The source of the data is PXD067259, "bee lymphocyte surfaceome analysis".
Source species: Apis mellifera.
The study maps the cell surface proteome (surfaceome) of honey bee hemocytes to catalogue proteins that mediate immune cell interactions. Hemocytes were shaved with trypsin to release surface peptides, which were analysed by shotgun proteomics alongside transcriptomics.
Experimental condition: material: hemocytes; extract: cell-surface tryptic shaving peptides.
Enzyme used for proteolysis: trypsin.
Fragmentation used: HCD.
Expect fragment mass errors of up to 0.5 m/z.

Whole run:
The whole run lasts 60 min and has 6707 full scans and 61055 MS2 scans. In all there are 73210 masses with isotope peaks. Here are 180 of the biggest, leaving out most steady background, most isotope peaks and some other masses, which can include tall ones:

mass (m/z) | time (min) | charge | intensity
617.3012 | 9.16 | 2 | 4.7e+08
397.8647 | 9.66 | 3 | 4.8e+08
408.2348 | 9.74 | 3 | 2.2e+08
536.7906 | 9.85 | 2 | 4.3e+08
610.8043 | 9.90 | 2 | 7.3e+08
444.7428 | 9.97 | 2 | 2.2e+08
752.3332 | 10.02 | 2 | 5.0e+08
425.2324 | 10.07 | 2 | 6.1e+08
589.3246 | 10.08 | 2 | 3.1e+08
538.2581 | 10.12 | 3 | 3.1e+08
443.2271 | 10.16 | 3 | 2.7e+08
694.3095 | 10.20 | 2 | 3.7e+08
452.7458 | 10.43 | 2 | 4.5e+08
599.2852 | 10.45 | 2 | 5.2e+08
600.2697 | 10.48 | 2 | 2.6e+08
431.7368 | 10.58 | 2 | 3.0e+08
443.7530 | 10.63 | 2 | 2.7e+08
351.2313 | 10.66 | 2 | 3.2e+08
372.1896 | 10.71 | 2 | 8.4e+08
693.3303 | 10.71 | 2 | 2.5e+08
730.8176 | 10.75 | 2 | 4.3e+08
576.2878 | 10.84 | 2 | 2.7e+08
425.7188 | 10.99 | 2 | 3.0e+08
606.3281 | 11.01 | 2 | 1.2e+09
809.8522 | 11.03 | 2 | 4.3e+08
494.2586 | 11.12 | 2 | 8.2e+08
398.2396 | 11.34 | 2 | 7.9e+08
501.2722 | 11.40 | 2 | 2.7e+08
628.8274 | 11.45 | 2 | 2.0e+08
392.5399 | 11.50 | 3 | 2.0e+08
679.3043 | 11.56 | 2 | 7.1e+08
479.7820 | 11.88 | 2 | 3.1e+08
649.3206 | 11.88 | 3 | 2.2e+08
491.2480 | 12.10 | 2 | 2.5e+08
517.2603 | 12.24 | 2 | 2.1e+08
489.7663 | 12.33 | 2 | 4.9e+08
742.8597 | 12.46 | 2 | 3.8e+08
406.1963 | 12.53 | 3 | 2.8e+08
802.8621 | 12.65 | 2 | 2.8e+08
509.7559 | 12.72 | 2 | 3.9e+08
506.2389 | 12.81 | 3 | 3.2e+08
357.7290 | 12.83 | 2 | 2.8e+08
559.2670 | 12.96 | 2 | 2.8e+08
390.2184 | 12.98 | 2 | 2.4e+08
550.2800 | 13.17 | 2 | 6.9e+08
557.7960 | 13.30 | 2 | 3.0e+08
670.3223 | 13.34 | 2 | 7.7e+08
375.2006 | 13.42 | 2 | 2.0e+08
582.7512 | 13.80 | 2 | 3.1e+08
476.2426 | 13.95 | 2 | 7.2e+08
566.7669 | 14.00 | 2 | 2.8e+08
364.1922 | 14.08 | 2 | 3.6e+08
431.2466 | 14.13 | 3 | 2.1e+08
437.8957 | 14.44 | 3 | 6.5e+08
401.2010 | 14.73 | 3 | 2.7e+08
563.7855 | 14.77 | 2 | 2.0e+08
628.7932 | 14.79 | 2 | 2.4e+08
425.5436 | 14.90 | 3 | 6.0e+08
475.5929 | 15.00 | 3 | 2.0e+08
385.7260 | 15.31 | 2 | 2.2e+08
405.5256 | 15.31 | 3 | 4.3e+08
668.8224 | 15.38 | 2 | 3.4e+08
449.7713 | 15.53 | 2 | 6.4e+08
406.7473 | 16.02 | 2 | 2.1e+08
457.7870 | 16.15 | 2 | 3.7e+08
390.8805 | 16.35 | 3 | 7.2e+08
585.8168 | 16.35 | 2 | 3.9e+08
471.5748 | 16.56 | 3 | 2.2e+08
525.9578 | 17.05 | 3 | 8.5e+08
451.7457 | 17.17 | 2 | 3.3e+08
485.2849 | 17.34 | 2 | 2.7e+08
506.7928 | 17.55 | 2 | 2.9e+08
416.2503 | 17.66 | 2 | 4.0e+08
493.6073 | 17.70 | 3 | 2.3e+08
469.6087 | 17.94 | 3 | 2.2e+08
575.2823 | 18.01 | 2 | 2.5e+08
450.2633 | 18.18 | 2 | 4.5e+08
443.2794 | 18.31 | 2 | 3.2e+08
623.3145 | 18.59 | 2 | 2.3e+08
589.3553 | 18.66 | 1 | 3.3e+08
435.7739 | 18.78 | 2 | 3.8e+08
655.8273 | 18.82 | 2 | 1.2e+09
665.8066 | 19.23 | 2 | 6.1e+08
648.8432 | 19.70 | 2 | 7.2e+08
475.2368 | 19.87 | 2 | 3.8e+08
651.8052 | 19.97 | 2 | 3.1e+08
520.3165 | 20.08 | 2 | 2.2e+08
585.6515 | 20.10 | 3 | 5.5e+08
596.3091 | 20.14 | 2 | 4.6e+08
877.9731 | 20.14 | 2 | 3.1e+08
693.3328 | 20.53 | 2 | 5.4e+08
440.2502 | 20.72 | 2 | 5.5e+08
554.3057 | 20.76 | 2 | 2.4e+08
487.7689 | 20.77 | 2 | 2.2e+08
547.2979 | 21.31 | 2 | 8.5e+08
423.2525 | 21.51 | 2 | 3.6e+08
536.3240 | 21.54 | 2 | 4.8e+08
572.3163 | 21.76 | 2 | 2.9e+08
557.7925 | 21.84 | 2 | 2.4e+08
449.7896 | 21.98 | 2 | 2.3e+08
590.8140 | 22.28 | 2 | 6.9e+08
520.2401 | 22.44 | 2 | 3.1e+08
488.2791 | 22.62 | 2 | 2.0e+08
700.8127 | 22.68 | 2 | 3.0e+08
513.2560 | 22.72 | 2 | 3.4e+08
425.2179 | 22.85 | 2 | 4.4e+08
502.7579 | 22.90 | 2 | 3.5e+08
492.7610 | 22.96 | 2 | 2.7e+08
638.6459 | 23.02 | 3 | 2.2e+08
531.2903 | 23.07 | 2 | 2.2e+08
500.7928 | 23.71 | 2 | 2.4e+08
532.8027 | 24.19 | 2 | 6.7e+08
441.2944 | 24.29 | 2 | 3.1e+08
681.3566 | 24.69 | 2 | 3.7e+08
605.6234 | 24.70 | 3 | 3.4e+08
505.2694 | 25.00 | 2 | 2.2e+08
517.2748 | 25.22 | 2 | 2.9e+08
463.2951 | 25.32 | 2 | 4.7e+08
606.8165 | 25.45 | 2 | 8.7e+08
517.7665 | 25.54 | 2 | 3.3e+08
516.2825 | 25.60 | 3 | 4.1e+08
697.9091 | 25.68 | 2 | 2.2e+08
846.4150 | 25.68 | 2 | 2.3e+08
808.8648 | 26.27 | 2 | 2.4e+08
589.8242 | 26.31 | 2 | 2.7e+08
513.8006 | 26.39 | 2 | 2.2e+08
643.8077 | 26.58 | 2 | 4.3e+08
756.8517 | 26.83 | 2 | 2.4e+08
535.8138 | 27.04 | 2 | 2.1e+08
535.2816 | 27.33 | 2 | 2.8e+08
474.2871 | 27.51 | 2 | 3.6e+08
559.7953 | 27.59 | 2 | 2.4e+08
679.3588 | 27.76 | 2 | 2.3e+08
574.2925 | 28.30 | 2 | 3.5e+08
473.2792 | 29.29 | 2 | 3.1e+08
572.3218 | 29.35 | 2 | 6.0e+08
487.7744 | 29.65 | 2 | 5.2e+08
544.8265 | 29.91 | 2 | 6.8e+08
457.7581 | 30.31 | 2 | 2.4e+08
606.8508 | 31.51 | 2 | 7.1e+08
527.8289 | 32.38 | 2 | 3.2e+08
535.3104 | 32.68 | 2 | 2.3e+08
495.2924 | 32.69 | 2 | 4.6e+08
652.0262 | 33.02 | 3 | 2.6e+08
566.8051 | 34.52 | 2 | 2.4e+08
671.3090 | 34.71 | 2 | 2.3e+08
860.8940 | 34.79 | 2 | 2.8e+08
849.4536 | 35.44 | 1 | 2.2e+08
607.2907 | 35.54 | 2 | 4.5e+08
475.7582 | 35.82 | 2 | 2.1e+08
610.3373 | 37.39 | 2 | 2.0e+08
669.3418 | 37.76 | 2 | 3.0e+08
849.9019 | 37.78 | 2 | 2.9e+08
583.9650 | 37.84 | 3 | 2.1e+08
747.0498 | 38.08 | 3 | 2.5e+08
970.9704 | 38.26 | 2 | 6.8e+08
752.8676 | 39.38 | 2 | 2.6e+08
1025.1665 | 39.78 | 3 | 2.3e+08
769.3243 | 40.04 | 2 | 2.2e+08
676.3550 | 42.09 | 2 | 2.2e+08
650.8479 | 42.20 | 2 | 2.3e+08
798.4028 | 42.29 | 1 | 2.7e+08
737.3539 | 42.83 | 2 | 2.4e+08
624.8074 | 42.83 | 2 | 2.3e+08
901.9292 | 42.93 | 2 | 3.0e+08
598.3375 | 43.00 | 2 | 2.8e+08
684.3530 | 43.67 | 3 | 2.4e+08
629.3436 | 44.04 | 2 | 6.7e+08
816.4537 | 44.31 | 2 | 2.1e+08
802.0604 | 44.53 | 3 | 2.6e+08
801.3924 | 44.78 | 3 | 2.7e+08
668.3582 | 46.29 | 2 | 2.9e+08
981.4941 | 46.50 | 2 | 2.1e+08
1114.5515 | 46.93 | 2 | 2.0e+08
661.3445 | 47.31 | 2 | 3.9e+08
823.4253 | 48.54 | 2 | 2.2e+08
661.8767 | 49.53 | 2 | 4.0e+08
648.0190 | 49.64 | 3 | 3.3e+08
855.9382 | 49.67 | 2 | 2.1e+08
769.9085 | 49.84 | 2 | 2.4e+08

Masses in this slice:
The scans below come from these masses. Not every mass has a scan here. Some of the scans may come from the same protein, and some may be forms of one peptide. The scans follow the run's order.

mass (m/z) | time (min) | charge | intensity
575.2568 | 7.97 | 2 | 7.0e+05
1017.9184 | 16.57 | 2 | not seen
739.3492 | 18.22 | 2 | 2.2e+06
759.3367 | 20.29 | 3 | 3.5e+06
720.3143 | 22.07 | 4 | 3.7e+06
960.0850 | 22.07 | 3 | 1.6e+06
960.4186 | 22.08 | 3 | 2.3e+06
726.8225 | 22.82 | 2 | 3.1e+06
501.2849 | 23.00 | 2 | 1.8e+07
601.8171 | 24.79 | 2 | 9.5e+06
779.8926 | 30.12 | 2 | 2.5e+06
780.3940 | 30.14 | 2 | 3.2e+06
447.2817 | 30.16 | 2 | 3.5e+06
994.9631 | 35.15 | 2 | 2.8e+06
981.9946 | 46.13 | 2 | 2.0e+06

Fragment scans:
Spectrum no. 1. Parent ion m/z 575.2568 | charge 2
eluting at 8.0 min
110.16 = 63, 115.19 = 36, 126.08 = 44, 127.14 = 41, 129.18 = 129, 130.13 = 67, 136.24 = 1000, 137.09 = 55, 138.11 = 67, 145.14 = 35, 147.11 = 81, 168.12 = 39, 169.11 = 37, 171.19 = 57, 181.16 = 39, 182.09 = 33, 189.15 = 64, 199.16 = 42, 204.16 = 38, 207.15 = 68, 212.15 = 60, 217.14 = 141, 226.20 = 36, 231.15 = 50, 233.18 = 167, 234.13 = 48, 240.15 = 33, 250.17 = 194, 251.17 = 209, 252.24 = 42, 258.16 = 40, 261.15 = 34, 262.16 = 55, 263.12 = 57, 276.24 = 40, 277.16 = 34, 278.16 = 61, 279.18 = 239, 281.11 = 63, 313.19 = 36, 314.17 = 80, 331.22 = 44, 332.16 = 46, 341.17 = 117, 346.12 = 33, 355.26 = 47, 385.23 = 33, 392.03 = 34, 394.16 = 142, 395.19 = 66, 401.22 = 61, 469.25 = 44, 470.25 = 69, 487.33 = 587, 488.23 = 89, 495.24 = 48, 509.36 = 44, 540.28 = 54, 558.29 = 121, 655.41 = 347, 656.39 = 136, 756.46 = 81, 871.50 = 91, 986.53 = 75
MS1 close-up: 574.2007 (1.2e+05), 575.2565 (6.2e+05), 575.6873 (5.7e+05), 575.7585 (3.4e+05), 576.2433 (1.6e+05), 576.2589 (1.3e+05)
What each peak is: 147.11 [y1+ +K]; 276.24 [y2+ +E]; 487.33 [y4+ +PN]; 558.29 [y5+ +A]; 655.41 [y6+ +P]; 756.46 [y7+ +T]; 871.50 [y8+ +D]; 279.18 [b2+ +YD]; 394.16 [b3+ +D]; 495.24 [b4+ +T]; 129.18 [y1-H2O+]; 258.16 [y2-H2O+]; 469.25 [y4-H2O+]; 470.25 [y4-NH3+]; 540.28 [y5-H2O+]; 261.15 [b2-H2O+]; 251.17 [a2+]; 488.23 [y4+ iso1]; 656.39 [y6+ iso1]
Possible identities:
1. YDDTPAPNEK (99%)
From: TEP1-F (LOC408926, A0A7M7GV35)

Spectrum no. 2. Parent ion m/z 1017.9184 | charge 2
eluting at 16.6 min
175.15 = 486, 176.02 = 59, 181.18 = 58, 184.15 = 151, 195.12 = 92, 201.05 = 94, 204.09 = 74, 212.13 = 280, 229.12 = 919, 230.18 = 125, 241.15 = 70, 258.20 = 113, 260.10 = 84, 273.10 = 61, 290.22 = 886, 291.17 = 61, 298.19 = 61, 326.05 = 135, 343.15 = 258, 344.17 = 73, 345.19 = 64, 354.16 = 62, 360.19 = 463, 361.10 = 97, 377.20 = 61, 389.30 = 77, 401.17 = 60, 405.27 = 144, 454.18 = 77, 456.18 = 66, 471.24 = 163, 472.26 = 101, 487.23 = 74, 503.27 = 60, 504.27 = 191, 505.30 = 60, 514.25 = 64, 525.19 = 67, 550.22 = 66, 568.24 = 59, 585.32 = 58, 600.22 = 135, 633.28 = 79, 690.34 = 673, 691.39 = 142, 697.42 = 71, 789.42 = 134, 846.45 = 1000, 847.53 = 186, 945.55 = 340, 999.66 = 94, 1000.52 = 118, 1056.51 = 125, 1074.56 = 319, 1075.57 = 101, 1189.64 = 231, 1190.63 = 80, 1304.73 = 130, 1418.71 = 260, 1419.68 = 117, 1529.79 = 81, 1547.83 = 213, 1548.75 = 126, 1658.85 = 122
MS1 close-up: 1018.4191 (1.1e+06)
What each peak is: 175.15 [y1+ +R]; 290.22 [y2+ +D]; 405.27 [y3+ +D]; 504.27 [y4+ +V]; 633.28 [y5+ +E]; 690.34 [y6+ +G]; 789.42 [y7+ +V]; 846.45 [y8+ +G]; 945.55 [y9+ +V]; 1074.56 [y10+ +E]; 1189.64 [y11+ +D]; 1304.73 [y12+ +D]; 1418.71 [y13+ +N]; 1547.83 [y14+ +E]; 229.12 [b2+ +NN]; 360.19 [b3+ +M]; 273.10 [y2-NH3+]; 487.23 [y4-NH3+]; 1056.51 [y10-H2O+]; 1529.79 [y14-H2O+]; 1658.85 [y15-NH3+]; 212.13 [b2-NH3+]; 343.15 [b3-NH3+]; 471.24 [b4-NH3+]; 600.22 [b5-NH3+]; 201.05 [a2+]; 361.10 [b3+ iso1]; 505.30 [y4+ iso1]; 691.39 [y6+ iso1]; 847.53 [y8+ iso1]; 1075.57 [y10+ iso1]; 1190.63 [y11+ iso1]; 1419.68 [y13+ iso1]; 1548.75 [y14+ iso1]
Possible identities:
1. NNMQENDDEVGVGEVDDR (99%)
From: Calpain-B isoform X1 (Calpb, A0A7M7MWP8)

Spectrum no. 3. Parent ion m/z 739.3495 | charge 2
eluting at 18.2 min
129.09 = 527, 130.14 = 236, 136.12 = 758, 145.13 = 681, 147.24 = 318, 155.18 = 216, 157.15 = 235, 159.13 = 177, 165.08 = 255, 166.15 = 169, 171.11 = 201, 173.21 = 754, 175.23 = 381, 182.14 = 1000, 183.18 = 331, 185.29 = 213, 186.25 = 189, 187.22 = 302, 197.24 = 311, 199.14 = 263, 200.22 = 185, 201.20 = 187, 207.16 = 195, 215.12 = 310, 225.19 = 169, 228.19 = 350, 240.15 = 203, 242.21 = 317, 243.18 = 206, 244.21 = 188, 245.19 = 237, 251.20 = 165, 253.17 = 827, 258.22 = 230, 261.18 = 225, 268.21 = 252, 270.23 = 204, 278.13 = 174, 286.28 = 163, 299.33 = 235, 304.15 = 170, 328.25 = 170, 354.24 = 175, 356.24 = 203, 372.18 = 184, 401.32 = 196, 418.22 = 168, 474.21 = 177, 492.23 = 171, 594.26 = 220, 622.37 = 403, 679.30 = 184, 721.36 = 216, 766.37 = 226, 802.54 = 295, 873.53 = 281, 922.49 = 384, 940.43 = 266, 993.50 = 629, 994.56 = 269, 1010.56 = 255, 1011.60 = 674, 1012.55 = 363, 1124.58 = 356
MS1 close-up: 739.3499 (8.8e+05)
What each peak is: 182.14 [y1+ +Y]; 253.17 [y2+ +A]; 354.24 [y3+ +T]; 993.50 [y10+]; 228.19 [b3+ +GGL]; 356.24 [b4+ +Q]; 622.37 [b6+ +EH]; 679.30 [b7+ +G]; 766.37 [b8+ +S]; 940.43 [b10+ +SS]; 1011.60 [b11+ +A]; 1124.58 [b12+ +L]; 922.49 [b10-H2O+]; 328.25 [a4+]; 594.26 [a6+]; 136.12 [immonium Y]; 994.56 [y10+ iso1]; 1012.55 [b11+ iso1]
Possible identities:
1. GGLQEHGSSSALTAY (99%)
From: TEP1-F (LOC408926, A0A7M7GV35)

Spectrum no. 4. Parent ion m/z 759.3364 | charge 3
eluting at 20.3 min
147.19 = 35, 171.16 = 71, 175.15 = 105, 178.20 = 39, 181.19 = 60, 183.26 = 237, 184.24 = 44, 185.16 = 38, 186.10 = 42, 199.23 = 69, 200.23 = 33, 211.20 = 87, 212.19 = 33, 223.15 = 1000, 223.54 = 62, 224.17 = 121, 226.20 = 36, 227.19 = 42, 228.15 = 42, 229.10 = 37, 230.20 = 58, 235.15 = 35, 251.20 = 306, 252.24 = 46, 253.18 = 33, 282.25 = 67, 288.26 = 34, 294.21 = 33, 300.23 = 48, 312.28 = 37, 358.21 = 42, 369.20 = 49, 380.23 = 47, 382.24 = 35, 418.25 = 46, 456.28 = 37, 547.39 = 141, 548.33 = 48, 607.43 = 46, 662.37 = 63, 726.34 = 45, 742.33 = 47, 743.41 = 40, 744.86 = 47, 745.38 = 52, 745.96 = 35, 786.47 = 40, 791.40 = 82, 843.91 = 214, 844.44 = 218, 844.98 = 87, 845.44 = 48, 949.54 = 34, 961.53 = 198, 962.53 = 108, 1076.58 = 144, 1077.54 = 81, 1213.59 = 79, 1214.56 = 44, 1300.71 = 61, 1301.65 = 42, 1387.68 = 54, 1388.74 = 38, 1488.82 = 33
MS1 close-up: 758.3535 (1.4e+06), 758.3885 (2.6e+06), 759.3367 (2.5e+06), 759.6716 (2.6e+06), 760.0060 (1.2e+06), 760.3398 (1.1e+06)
What each peak is: 175.15 [y1+ +R]; 418.25 [y3+ +NE]; 547.39 [y4+ +E]; 662.37 [y5+ +D]; 791.40 [y6+ +E]; 961.53 [y8+ +GL]; 1076.58 [y9+ +D]; 1213.59 [y10+ +H]; 607.43 [y10++]; 1300.71 [y11+ +S]; 1387.68 [y12+ +S]; 1488.82 [y13+ +T]; 744.86 [y13++]; 843.91 [y15++ +PT]; 251.20 [b2+ +SY]; 380.23 [b3+ +E]; 786.47 [y14-H2O++]; 223.15 [a2+]; 548.33 [y4+ iso1]; 962.53 [y8+ iso1]; 1077.54 [y9+ iso1]; 1214.56 [y10+ iso1]; 1301.65 [y11+ iso1]; 1388.74 [y12+ iso1]
Possible identities:
1. SYEPLPTTSSHDGLEDENER (99%)
From: BET1 homolog (726840, A0A7M7LKR7)

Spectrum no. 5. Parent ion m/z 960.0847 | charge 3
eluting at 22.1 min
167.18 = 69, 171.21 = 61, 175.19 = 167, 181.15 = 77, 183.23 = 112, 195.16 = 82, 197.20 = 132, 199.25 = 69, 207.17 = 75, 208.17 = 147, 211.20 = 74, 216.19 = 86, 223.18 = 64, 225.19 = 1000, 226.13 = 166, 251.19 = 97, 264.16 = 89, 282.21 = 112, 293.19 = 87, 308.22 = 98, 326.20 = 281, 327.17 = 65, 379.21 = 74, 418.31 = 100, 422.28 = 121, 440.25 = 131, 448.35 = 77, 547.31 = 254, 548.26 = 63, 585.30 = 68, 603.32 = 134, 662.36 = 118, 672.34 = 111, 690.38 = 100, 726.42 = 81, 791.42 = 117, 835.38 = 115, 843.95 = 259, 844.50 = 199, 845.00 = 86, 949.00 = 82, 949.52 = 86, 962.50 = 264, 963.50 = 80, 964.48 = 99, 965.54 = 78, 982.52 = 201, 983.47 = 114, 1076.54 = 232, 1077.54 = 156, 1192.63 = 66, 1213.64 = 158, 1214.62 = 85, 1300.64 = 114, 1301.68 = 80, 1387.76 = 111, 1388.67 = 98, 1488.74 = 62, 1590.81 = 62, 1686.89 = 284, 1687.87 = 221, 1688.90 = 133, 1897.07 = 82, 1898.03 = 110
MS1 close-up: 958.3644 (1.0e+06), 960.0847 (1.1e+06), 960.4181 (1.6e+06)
Compared with scan 4, the neutral mass is about 602.24 Da heavier. The peaks in common include scan 4's y4+, y5+, y6+, y9+, y10+, y11+, y13+ and y15++. Shifted by that mass: that scan's b3+ to 982.52 (b8+ here).
What each peak is: 175.19 [y1+ +R]; 418.31 [y3+ +NE]; 547.31 [y4+ +E]; 662.36 [y5+ +D]; 791.42 [y6+ +E]; 1076.54 [y9+ +DGL]; 1213.64 [y10+ +H]; 1300.64 [y11+ +S]; 1488.74 [y13+ +TS]; 1686.89 [y15+ +PT]; 843.95 [y15++]; 1897.07 [y17+ +PL]; 949.00 [y17++]; 225.19 [b2+ +SH]; 326.20 [b3+ +T]; 440.25 [b4+ +N]; 603.32 [b5+ +Y]; 690.38 [b6+ +S]; 982.52 [b8+ +YE]; 1192.63 [b10+ +PL]; 207.17 [b2-H2O+]; 208.17 [b2-NH3+]; 308.22 [b3-H2O+]; 422.28 [b4-H2O+]; 585.30 [b5-H2O+]; 672.34 [b6-H2O+]; 835.38 [b7-H2O+]; 964.48 [b8-H2O+]; 197.20 [a2+]; 548.26 [y4+ iso1]; 983.47 [b8+ iso1]; 1077.54 [y9+ iso1]; 1214.62 [y10+ iso1]; 1301.68 [y11+ iso1]; 1687.87 [y15+ iso1]; 1898.03 [y17+ iso1]
Possible identities:
1. SHTNYSYEPLPTTSSHDGLEDENER (99%)
From: BET1 homolog (726840, A0A7M7LKR7)

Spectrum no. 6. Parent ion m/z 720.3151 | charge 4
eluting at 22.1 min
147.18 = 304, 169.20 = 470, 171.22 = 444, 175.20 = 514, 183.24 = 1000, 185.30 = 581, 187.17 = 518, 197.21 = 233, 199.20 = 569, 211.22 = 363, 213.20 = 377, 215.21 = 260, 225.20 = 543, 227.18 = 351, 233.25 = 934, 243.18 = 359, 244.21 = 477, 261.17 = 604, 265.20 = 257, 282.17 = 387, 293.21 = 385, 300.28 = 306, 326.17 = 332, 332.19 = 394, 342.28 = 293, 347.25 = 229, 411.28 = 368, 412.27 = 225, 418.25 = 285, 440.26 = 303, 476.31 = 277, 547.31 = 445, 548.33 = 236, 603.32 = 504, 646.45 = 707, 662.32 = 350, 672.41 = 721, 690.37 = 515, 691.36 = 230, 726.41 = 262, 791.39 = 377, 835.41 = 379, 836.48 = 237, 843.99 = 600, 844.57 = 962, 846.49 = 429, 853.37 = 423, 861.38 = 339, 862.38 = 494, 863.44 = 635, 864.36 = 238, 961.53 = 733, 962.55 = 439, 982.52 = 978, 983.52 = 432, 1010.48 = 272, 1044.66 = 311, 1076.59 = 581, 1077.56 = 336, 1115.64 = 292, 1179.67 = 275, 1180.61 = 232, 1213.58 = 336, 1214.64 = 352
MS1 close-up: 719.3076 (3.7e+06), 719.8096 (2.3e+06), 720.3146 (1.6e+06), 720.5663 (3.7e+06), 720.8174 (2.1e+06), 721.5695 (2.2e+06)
The same neutral mass as scan 5, in a different charge state and at about the same time. The peaks in common include that scan's y1+, y3+, y4+, y5+, y6+, y9+, y10+ and y15++.
What each peak is: 175.20 [y1+ +R]; 418.25 [y3+ +NE]; 547.31 [y4+ +E]; 662.32 [y5+ +D]; 791.39 [y6+ +E]; 961.53 [y8+ +GL]; 1076.59 [y9+ +D]; 1213.58 [y10+ +H]; 843.99 [y15++]; 225.20 [b2+ +SH]; 326.17 [b3+ +T]; 440.26 [b4+ +N]; 603.32 [b5+ +Y]; 690.37 [b6+ +S]; 853.37 [b7+ +Y]; 982.52 [b8+ +E]; 1044.66 [b19++]; 197.21 [a2+]; 691.36 [b6+ iso1]; 962.55 [y8+ iso1]; 983.52 [b8+ iso1]; 1077.56 [y9+ iso1]
Possible identities:
1. SHTNYSYEPLPTTSSHDGLEDENER (99%)
From: BET1 homolog (726840, A0A7M7LKR7)

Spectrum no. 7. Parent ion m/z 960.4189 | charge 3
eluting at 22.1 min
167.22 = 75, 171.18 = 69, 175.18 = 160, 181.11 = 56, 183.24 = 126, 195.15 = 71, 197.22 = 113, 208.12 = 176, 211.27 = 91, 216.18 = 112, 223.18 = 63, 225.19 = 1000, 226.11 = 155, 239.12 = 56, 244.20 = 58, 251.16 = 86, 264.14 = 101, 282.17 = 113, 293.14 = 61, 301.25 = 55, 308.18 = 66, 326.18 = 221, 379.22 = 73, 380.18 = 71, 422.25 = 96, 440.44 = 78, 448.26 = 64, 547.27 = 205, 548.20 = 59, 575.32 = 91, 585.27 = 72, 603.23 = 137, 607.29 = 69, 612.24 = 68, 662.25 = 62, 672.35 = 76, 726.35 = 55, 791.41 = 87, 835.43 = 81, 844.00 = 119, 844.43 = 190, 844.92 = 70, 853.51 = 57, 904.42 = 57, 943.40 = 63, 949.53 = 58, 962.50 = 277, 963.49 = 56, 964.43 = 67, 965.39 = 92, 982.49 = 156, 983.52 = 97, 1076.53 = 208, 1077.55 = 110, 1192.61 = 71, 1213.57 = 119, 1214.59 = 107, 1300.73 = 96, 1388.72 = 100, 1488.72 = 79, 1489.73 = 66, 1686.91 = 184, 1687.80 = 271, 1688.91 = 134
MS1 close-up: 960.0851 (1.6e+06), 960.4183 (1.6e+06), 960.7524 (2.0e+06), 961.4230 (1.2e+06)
What each peak is: 175.18 [y1+ +R]; 547.27 [y4+ +ENE]; 662.25 [y5+ +D]; 791.41 [y6+ +E]; 904.42 [y7+ +L]; 1076.53 [y9+ +DG]; 1213.57 [y10+ +H]; 607.29 [y10++]; 1300.73 [y11+ +S]; 1488.72 [y13+ +TS]; 1686.91 [y15+ +PT]; 844.00 [y15++]; 225.19 [b2+ +SH]; 326.18 [b3+ +T]; 440.44 [b4+ +N]; 603.23 [b5+ +Y]; 853.51 [b7+ +SY]; 982.49 [b8+ +E]; 1192.61 [b10+ +PL]; 943.40 [y8-H2O+]; 208.12 [b2-NH3+]; 308.18 [b3-H2O+]; 422.25 [b4-H2O+]; 585.27 [b5-H2O+]; 672.35 [b6-H2O+]; 964.43 [b8-H2O+]; 965.39 [b8-NH3+]; 197.22 [a2+]; 575.32 [a5+]; 548.20 [y4+ iso1]; 983.52 [b8+ iso1]; 1077.55 [y9+ iso1]; 1214.59 [y10+ iso1]; 1489.73 [y13+ iso1]
Possible identities:
1. SHTNYSYEPLPTTSSHDGLEDENER as its M+1 isotope (99%)
From: BET1 homolog (726840, A0A7M7LKR7)

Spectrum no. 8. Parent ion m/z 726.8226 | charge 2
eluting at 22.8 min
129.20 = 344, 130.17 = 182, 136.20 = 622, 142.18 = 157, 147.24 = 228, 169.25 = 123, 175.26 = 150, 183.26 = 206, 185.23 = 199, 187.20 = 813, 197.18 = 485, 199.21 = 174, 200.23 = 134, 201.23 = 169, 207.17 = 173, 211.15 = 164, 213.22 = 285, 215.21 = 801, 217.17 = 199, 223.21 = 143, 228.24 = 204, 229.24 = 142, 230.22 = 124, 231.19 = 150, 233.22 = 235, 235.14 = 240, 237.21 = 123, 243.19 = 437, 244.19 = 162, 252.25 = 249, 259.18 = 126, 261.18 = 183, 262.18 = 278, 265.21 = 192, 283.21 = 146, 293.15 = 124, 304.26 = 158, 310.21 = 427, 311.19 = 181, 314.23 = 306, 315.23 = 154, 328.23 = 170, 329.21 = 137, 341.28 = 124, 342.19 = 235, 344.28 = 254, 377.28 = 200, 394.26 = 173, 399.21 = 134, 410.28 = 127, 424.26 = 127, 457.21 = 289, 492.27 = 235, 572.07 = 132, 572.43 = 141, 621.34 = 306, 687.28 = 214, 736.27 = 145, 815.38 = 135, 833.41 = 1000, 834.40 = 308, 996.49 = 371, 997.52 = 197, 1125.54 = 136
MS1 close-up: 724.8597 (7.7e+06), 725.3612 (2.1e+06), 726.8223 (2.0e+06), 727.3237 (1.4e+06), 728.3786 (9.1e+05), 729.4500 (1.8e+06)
What each peak is: 147.24 [y1+ +K]; 262.18 [y2+ +D]; 377.28 [y3+ +D]; 492.27 [y4+ +D]; 621.34 [y5+ +E]; 736.27 [y6+ +D]; 833.41 [y7+ +P]; 996.49 [y8+ +Y]; 1125.54 [y9+ +E]; 215.21 [b2+ +IT]; 328.23 [b3+ +L]; 457.21 [b4+ +E]; 129.20 [y1-H2O+]; 815.38 [y7-H2O+]; 197.18 [b2-H2O+]; 310.21 [b3-H2O+]; 187.20 [a2+]; 136.20 [immonium Y]; 834.40 [y7+ iso1]; 997.52 [y8+ iso1]
Possible identities:
1. ITLEYPDEDDDK (99%)
From: Calpain-B isoform X1 (Calpb, A0A7M7MWP8)

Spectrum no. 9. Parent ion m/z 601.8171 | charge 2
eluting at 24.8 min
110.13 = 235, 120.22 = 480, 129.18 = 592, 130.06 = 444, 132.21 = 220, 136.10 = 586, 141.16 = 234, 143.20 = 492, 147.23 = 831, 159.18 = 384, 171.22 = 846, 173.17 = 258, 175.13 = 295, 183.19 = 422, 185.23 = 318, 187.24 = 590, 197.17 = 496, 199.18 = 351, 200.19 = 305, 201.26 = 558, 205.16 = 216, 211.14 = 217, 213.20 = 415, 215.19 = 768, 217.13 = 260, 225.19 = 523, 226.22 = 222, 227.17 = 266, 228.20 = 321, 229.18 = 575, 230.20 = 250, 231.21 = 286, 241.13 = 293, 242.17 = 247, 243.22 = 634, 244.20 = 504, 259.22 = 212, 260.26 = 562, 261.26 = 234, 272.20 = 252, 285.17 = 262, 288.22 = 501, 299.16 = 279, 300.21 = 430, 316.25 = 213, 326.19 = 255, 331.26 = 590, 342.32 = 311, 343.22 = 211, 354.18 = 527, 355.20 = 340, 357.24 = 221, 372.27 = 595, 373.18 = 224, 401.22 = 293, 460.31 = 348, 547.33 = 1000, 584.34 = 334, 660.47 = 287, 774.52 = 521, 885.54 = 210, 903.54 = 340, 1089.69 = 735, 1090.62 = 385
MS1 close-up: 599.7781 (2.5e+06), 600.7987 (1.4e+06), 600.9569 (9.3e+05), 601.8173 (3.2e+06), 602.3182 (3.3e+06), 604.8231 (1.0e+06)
What each peak is: 147.23 [y1+ +K]; 260.26 [y2+ +L]; 331.26 [y3+ +A]; 460.31 [y4+ +E]; 547.33 [y5+ +S]; 660.47 [y6+ +L]; 774.52 [y7+ +N]; 903.54 [y8+ +E]; 1089.69 [y10+ +GE]; 171.22 [b2+ +LG]; 300.21 [b3+ +E]; 129.18 [y1-H2O+]; 885.54 [y8-H2O+]; 143.20 [a2+]; 272.20 [a3+]; 401.22 [a4+]; 1090.62 [y10+ iso1]
Possible identities:
1. LGEENLSEALK (99%)
From: TEP1-F (LOC408926, A0A7M7GV35)

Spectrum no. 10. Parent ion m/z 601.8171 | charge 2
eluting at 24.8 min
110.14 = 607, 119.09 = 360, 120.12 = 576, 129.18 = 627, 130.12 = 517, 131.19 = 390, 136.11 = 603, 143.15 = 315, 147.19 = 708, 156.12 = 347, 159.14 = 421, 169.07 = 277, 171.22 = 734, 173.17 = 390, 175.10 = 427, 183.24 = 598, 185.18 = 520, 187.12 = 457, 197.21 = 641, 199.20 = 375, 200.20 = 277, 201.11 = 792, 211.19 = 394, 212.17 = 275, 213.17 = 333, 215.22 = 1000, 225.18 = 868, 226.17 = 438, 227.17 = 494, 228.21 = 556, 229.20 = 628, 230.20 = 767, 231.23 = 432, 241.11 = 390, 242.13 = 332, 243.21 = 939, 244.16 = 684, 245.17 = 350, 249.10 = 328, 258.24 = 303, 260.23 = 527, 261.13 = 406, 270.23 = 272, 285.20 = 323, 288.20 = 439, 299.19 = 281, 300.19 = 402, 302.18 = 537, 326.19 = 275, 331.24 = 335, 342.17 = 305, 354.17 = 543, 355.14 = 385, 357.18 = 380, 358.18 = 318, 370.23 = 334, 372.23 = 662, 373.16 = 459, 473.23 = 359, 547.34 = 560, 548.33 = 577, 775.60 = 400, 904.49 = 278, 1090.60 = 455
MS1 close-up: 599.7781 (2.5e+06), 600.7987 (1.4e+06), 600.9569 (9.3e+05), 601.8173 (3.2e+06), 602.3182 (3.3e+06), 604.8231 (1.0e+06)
The same precursor as scan 9 and at about the same time. Shared peaks include scan 9's b2+, b3+, y1+, y2+, y3+ and y5+.
What each peak is: 147.19 [y1+ +K]; 260.23 [y2+ +L]; 331.24 [y3+ +A]; 547.34 [y5+ +SE]; 171.22 [b2+ +LG]; 300.19 [b3+ +E]; 129.18 [y1-H2O+]; 143.15 [a2+]
Possible identities:
1. LGEENLSEALK (90%)
From: TEP1-F (LOC408926, A0A7M7GV35)

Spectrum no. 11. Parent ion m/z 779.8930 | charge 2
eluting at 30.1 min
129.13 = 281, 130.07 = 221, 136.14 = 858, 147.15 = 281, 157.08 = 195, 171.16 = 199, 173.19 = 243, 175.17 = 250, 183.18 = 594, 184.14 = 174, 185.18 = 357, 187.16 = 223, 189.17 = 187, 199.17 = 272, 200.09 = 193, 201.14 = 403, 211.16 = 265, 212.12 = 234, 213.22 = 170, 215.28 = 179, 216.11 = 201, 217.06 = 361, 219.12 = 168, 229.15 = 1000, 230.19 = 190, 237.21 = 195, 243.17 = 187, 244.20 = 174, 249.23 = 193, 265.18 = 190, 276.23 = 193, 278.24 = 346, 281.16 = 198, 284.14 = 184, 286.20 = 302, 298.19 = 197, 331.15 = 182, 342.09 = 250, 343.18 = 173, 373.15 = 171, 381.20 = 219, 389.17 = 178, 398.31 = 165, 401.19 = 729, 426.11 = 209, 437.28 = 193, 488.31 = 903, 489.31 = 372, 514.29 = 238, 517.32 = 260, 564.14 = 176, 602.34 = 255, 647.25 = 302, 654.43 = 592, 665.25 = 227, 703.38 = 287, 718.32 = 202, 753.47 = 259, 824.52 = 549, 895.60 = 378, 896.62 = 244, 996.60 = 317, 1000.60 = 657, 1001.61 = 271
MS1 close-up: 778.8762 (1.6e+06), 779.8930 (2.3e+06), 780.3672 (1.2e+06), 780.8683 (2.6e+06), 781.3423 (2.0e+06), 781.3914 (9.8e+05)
What each peak is: 147.15 [y1+ +K]; 278.24 [y2+ +M]; 488.31 [y4+ +PL]; 602.34 [y5+ +N]; 703.38 [y6+ +T]; 1000.60 [y9+ +PSI]; 229.15 [b2+ +ID]; 129.13 [y1-H2O+]; 211.16 [b2-H2O+]; 201.14 [a2+]; 489.31 [y4+ iso1]; 1001.61 [y9+ iso1]
Possible identities:
1. IDTDNPSITNPLMK (99%)
From: TEP1-F (LOC408926, A0A7M7GV35)

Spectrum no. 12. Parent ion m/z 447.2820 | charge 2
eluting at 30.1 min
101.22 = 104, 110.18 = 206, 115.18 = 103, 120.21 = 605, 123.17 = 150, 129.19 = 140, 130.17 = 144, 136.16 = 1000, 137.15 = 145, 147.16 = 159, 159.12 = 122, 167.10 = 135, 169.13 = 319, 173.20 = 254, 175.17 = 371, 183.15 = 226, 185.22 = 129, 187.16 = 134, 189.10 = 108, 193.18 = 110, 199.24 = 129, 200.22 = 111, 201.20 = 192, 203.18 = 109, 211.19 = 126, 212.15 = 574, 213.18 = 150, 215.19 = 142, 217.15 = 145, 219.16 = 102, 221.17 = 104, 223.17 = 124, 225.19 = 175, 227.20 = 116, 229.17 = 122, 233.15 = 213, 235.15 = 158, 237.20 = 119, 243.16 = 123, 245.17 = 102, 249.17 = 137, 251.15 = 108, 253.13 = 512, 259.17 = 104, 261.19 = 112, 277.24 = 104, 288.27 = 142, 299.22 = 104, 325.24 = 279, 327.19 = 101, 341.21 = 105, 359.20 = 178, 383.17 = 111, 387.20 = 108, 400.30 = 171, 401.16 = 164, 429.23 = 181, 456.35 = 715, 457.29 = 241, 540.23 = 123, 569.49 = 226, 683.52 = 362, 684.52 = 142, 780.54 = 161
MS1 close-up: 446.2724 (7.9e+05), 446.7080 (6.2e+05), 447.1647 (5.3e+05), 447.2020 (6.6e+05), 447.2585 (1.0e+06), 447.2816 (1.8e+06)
What each peak is: 175.17 [y1+ +R]; 288.27 [y2+ +I]; 359.20 [y3+ +A]; 456.35 [y4+ +P]; 569.49 [y5+ +L]; 683.52 [y6+ +N]; 780.54 [y7+ +P]; 211.19 [b2+ +LP]; 325.24 [b3+ +N]; 193.18 [b2-H2O+]; 183.15 [a2+]; 457.29 [y4+ iso1]; 684.52 [y6+ iso1]
Possible identities:
1. LPNLPAIR (99%)
From: TEP1-F (LOC408926, A0A7M7GV35)

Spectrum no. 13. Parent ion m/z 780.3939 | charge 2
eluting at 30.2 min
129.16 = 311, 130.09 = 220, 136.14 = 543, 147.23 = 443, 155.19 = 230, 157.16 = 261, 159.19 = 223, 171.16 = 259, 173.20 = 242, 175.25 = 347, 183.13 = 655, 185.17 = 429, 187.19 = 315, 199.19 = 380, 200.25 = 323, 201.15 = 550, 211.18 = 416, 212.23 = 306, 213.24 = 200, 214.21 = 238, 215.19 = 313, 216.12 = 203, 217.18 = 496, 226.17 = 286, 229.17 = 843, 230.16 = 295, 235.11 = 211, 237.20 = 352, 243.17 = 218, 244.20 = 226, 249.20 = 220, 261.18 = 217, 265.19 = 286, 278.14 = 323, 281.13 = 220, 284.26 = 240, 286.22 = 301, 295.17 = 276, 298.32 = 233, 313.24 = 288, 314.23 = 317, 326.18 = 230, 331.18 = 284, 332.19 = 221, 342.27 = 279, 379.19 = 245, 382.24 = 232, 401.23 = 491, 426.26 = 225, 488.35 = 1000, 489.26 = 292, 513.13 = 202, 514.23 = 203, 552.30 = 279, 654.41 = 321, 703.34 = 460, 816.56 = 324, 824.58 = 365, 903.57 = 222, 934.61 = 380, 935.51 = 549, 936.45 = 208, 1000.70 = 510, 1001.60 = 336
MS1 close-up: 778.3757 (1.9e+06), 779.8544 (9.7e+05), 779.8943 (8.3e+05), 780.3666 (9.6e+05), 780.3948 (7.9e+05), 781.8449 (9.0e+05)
What each peak is: 147.23 [y1+ +K]; 278.14 [y2+ +M]; 488.35 [y4+ +PL]; 703.34 [y6+ +TN]; 816.56 [y7+ +I]; 903.57 [y8+ +S]; 1000.70 [y9+ +P]; 229.17 [b2+ +ID]; 129.16 [y1-H2O+]; 261.18 [y2-NH3+]; 211.18 [b2-H2O+]; 201.15 [a2+]; 489.26 [y4+ iso1]; 1001.60 [y9+ iso1]
Possible identities:
1. IDTDNPSITNPLMK as its M+1 isotope (99%)
From: TEP1-F (LOC408926, A0A7M7GV35)

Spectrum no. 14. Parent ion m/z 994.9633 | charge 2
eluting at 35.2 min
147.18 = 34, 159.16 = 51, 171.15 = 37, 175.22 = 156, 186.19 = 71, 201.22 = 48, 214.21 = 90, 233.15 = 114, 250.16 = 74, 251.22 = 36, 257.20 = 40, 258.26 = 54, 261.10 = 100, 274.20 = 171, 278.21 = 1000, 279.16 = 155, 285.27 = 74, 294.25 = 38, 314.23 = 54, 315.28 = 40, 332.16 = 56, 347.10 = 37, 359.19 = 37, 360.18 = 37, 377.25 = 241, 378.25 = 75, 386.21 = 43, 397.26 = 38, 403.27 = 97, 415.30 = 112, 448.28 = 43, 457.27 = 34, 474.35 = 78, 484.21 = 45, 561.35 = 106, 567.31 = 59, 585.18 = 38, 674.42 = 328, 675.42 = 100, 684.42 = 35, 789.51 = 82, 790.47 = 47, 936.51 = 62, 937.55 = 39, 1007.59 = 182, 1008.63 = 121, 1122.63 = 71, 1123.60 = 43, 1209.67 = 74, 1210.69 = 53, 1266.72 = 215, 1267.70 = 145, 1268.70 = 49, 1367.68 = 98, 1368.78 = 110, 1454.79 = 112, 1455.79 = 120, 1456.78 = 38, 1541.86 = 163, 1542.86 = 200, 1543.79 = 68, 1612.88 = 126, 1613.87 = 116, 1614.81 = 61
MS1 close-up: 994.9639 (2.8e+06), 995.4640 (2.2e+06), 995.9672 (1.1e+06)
What each peak is: 175.22 [y1+ +R]; 274.20 [y2+ +V]; 403.27 [y3+ +E]; 474.35 [y4+ +A]; 561.35 [y5+ +S]; 674.42 [y6+ +L]; 789.51 [y7+ +D]; 936.51 [y8+ +F]; 1007.59 [y9+ +A]; 1122.63 [y10+ +D]; 1209.67 [y11+ +S]; 1266.72 [y12+ +G]; 1367.68 [y13+ +T]; 684.42 [y13++]; 1454.79 [y14+ +S]; 1541.86 [y15+ +S]; 1612.88 [y16+ +A]; 278.21 [b2+ +YN]; 377.25 [b3+ +V]; 448.28 [b4+ +A]; 257.20 [y2-NH3+]; 386.21 [y3-NH3+]; 457.27 [y4-NH3+]; 261.10 [b2-NH3+]; 359.19 [b3-H2O+]; 250.16 [a2+]; 378.25 [b3+ iso1]; 675.42 [y6+ iso1]; 790.47 [y7+ iso1]; 937.55 [y8+ iso1]; 1008.63 [y9+ iso1]; 1123.60 [y10+ iso1]; 1210.69 [y11+ iso1]; 1267.70 [y12+ iso1]; 1455.79 [y14+ iso1]; 1613.87 [y16+ iso1]
Possible identities:
1. YNVASSTGSDAFDLSAEVR (99%)
From: TEP1-F (LOC408926, A0A7M7GV35)

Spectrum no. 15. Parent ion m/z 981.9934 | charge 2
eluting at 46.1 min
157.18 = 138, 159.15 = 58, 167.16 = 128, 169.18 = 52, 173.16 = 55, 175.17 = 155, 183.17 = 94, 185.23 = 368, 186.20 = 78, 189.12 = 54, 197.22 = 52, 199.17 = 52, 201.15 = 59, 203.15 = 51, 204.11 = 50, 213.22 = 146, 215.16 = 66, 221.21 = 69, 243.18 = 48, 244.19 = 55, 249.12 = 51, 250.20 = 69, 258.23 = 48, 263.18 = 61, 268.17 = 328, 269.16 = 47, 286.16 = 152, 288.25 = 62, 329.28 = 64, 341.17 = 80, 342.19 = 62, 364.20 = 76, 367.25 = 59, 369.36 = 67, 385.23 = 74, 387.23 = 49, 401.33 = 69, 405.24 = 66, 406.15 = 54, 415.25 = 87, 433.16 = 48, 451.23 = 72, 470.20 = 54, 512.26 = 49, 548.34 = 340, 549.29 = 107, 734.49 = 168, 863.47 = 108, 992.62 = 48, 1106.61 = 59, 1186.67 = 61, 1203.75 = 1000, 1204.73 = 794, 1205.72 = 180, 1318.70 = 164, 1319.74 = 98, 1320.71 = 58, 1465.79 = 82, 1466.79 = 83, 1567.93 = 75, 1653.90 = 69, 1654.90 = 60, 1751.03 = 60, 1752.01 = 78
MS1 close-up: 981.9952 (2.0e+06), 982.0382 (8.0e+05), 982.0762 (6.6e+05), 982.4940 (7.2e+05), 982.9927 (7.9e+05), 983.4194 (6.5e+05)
What each peak is: 175.17 [y1+ +R]; 288.25 [y2+ +L]; 401.33 [y3+ +L]; 548.34 [y4+ +F]; 734.49 [y6+ +GE]; 863.47 [y7+ +E]; 992.62 [y8+ +E]; 1106.61 [y9+ +N]; 1203.75 [y10+ +P]; 1318.70 [y11+ +D]; 1465.79 [y12+ +F]; 1653.90 [y14+ +ST]; 1751.03 [y15+ +P]; 213.22 [b2+ +IV]; 157.18 [y1-H2O+]; 1186.67 [y10-NH3+]; 185.23 [a2+]; 369.36 [a4+]; 549.29 [y4+ iso1]; 1204.73 [y10+ iso1]; 1319.74 [y11+ iso1]; 1466.79 [y12+ iso1]; 1654.90 [y14+ iso1]; 1752.01 [y15+ iso1]
Possible identities:
1. IVPSTFDPNEEGEFLLR (99%)
From: Calpain-B isoform X1 (Calpb, A0A7M7MWP8)

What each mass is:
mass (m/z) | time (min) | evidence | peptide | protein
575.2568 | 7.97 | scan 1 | YDDTPAPNEK | TEP1-F (A0A7M7GV35)
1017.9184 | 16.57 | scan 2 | NNMQENDDEVGVGEVDDR | Calpb
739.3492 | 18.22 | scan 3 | GGLQEHGSSSALTAY | TEP1-F (A0A7M7GV35)
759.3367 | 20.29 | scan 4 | SYEPLPTTSSHDGLEDENER | BET1 homolog (A0A7M7LKR7)
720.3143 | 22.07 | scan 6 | SHTNYSYEPLPTTSSHDGLEDENER | BET1 homolog (A0A7M7LKR7)
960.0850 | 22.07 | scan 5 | SHTNYSYEPLPTTSSHDGLEDENER | BET1 homolog (A0A7M7LKR7)
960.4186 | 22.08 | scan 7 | SHTNYSYEPLPTTSSHDGLEDENER as its M+1 isotope | BET1 homolog (A0A7M7LKR7)
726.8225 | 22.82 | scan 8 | ITLEYPDEDDDK | Calpb
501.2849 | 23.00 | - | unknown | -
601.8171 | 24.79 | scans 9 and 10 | LGEENLSEALK | TEP1-F (A0A7M7GV35)
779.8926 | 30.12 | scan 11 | IDTDNPSITNPLMK | TEP1-F (A0A7M7GV35)
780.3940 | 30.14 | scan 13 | IDTDNPSITNPLMK as its M+1 isotope | TEP1-F (A0A7M7GV35)
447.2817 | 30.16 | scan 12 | LPNLPAIR | TEP1-F (A0A7M7GV35)
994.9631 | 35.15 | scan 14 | YNVASSTGSDAFDLSAEVR | TEP1-F (A0A7M7GV35)
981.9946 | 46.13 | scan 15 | IVPSTFDPNEEGEFLLR | Calpb

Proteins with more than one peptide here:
- Scans 1, 3, 9, 10, 11, 12, 13 and 14: 6 peptides of TEP1-F (LOC408926, A0A7M7GV35). These scans cover residues 284-291, 379-388, 1151-1165, 1261-1271, 1368-1386 and 1605-1618 of its 1777 residues.
- Scans 2, 8 and 15: 3 peptides of Calpain-B isoform X1 (Calpb, A0A7M7MWP8). These scans cover residues 470-481, 559-575 and 582-599 of its 838 residues.
- Scans 4, 5, 6 and 7: 2 peptides of BET1 homolog (726840, A0A7M7LKR7). These scans cover residues 4-28 of its 112 residues.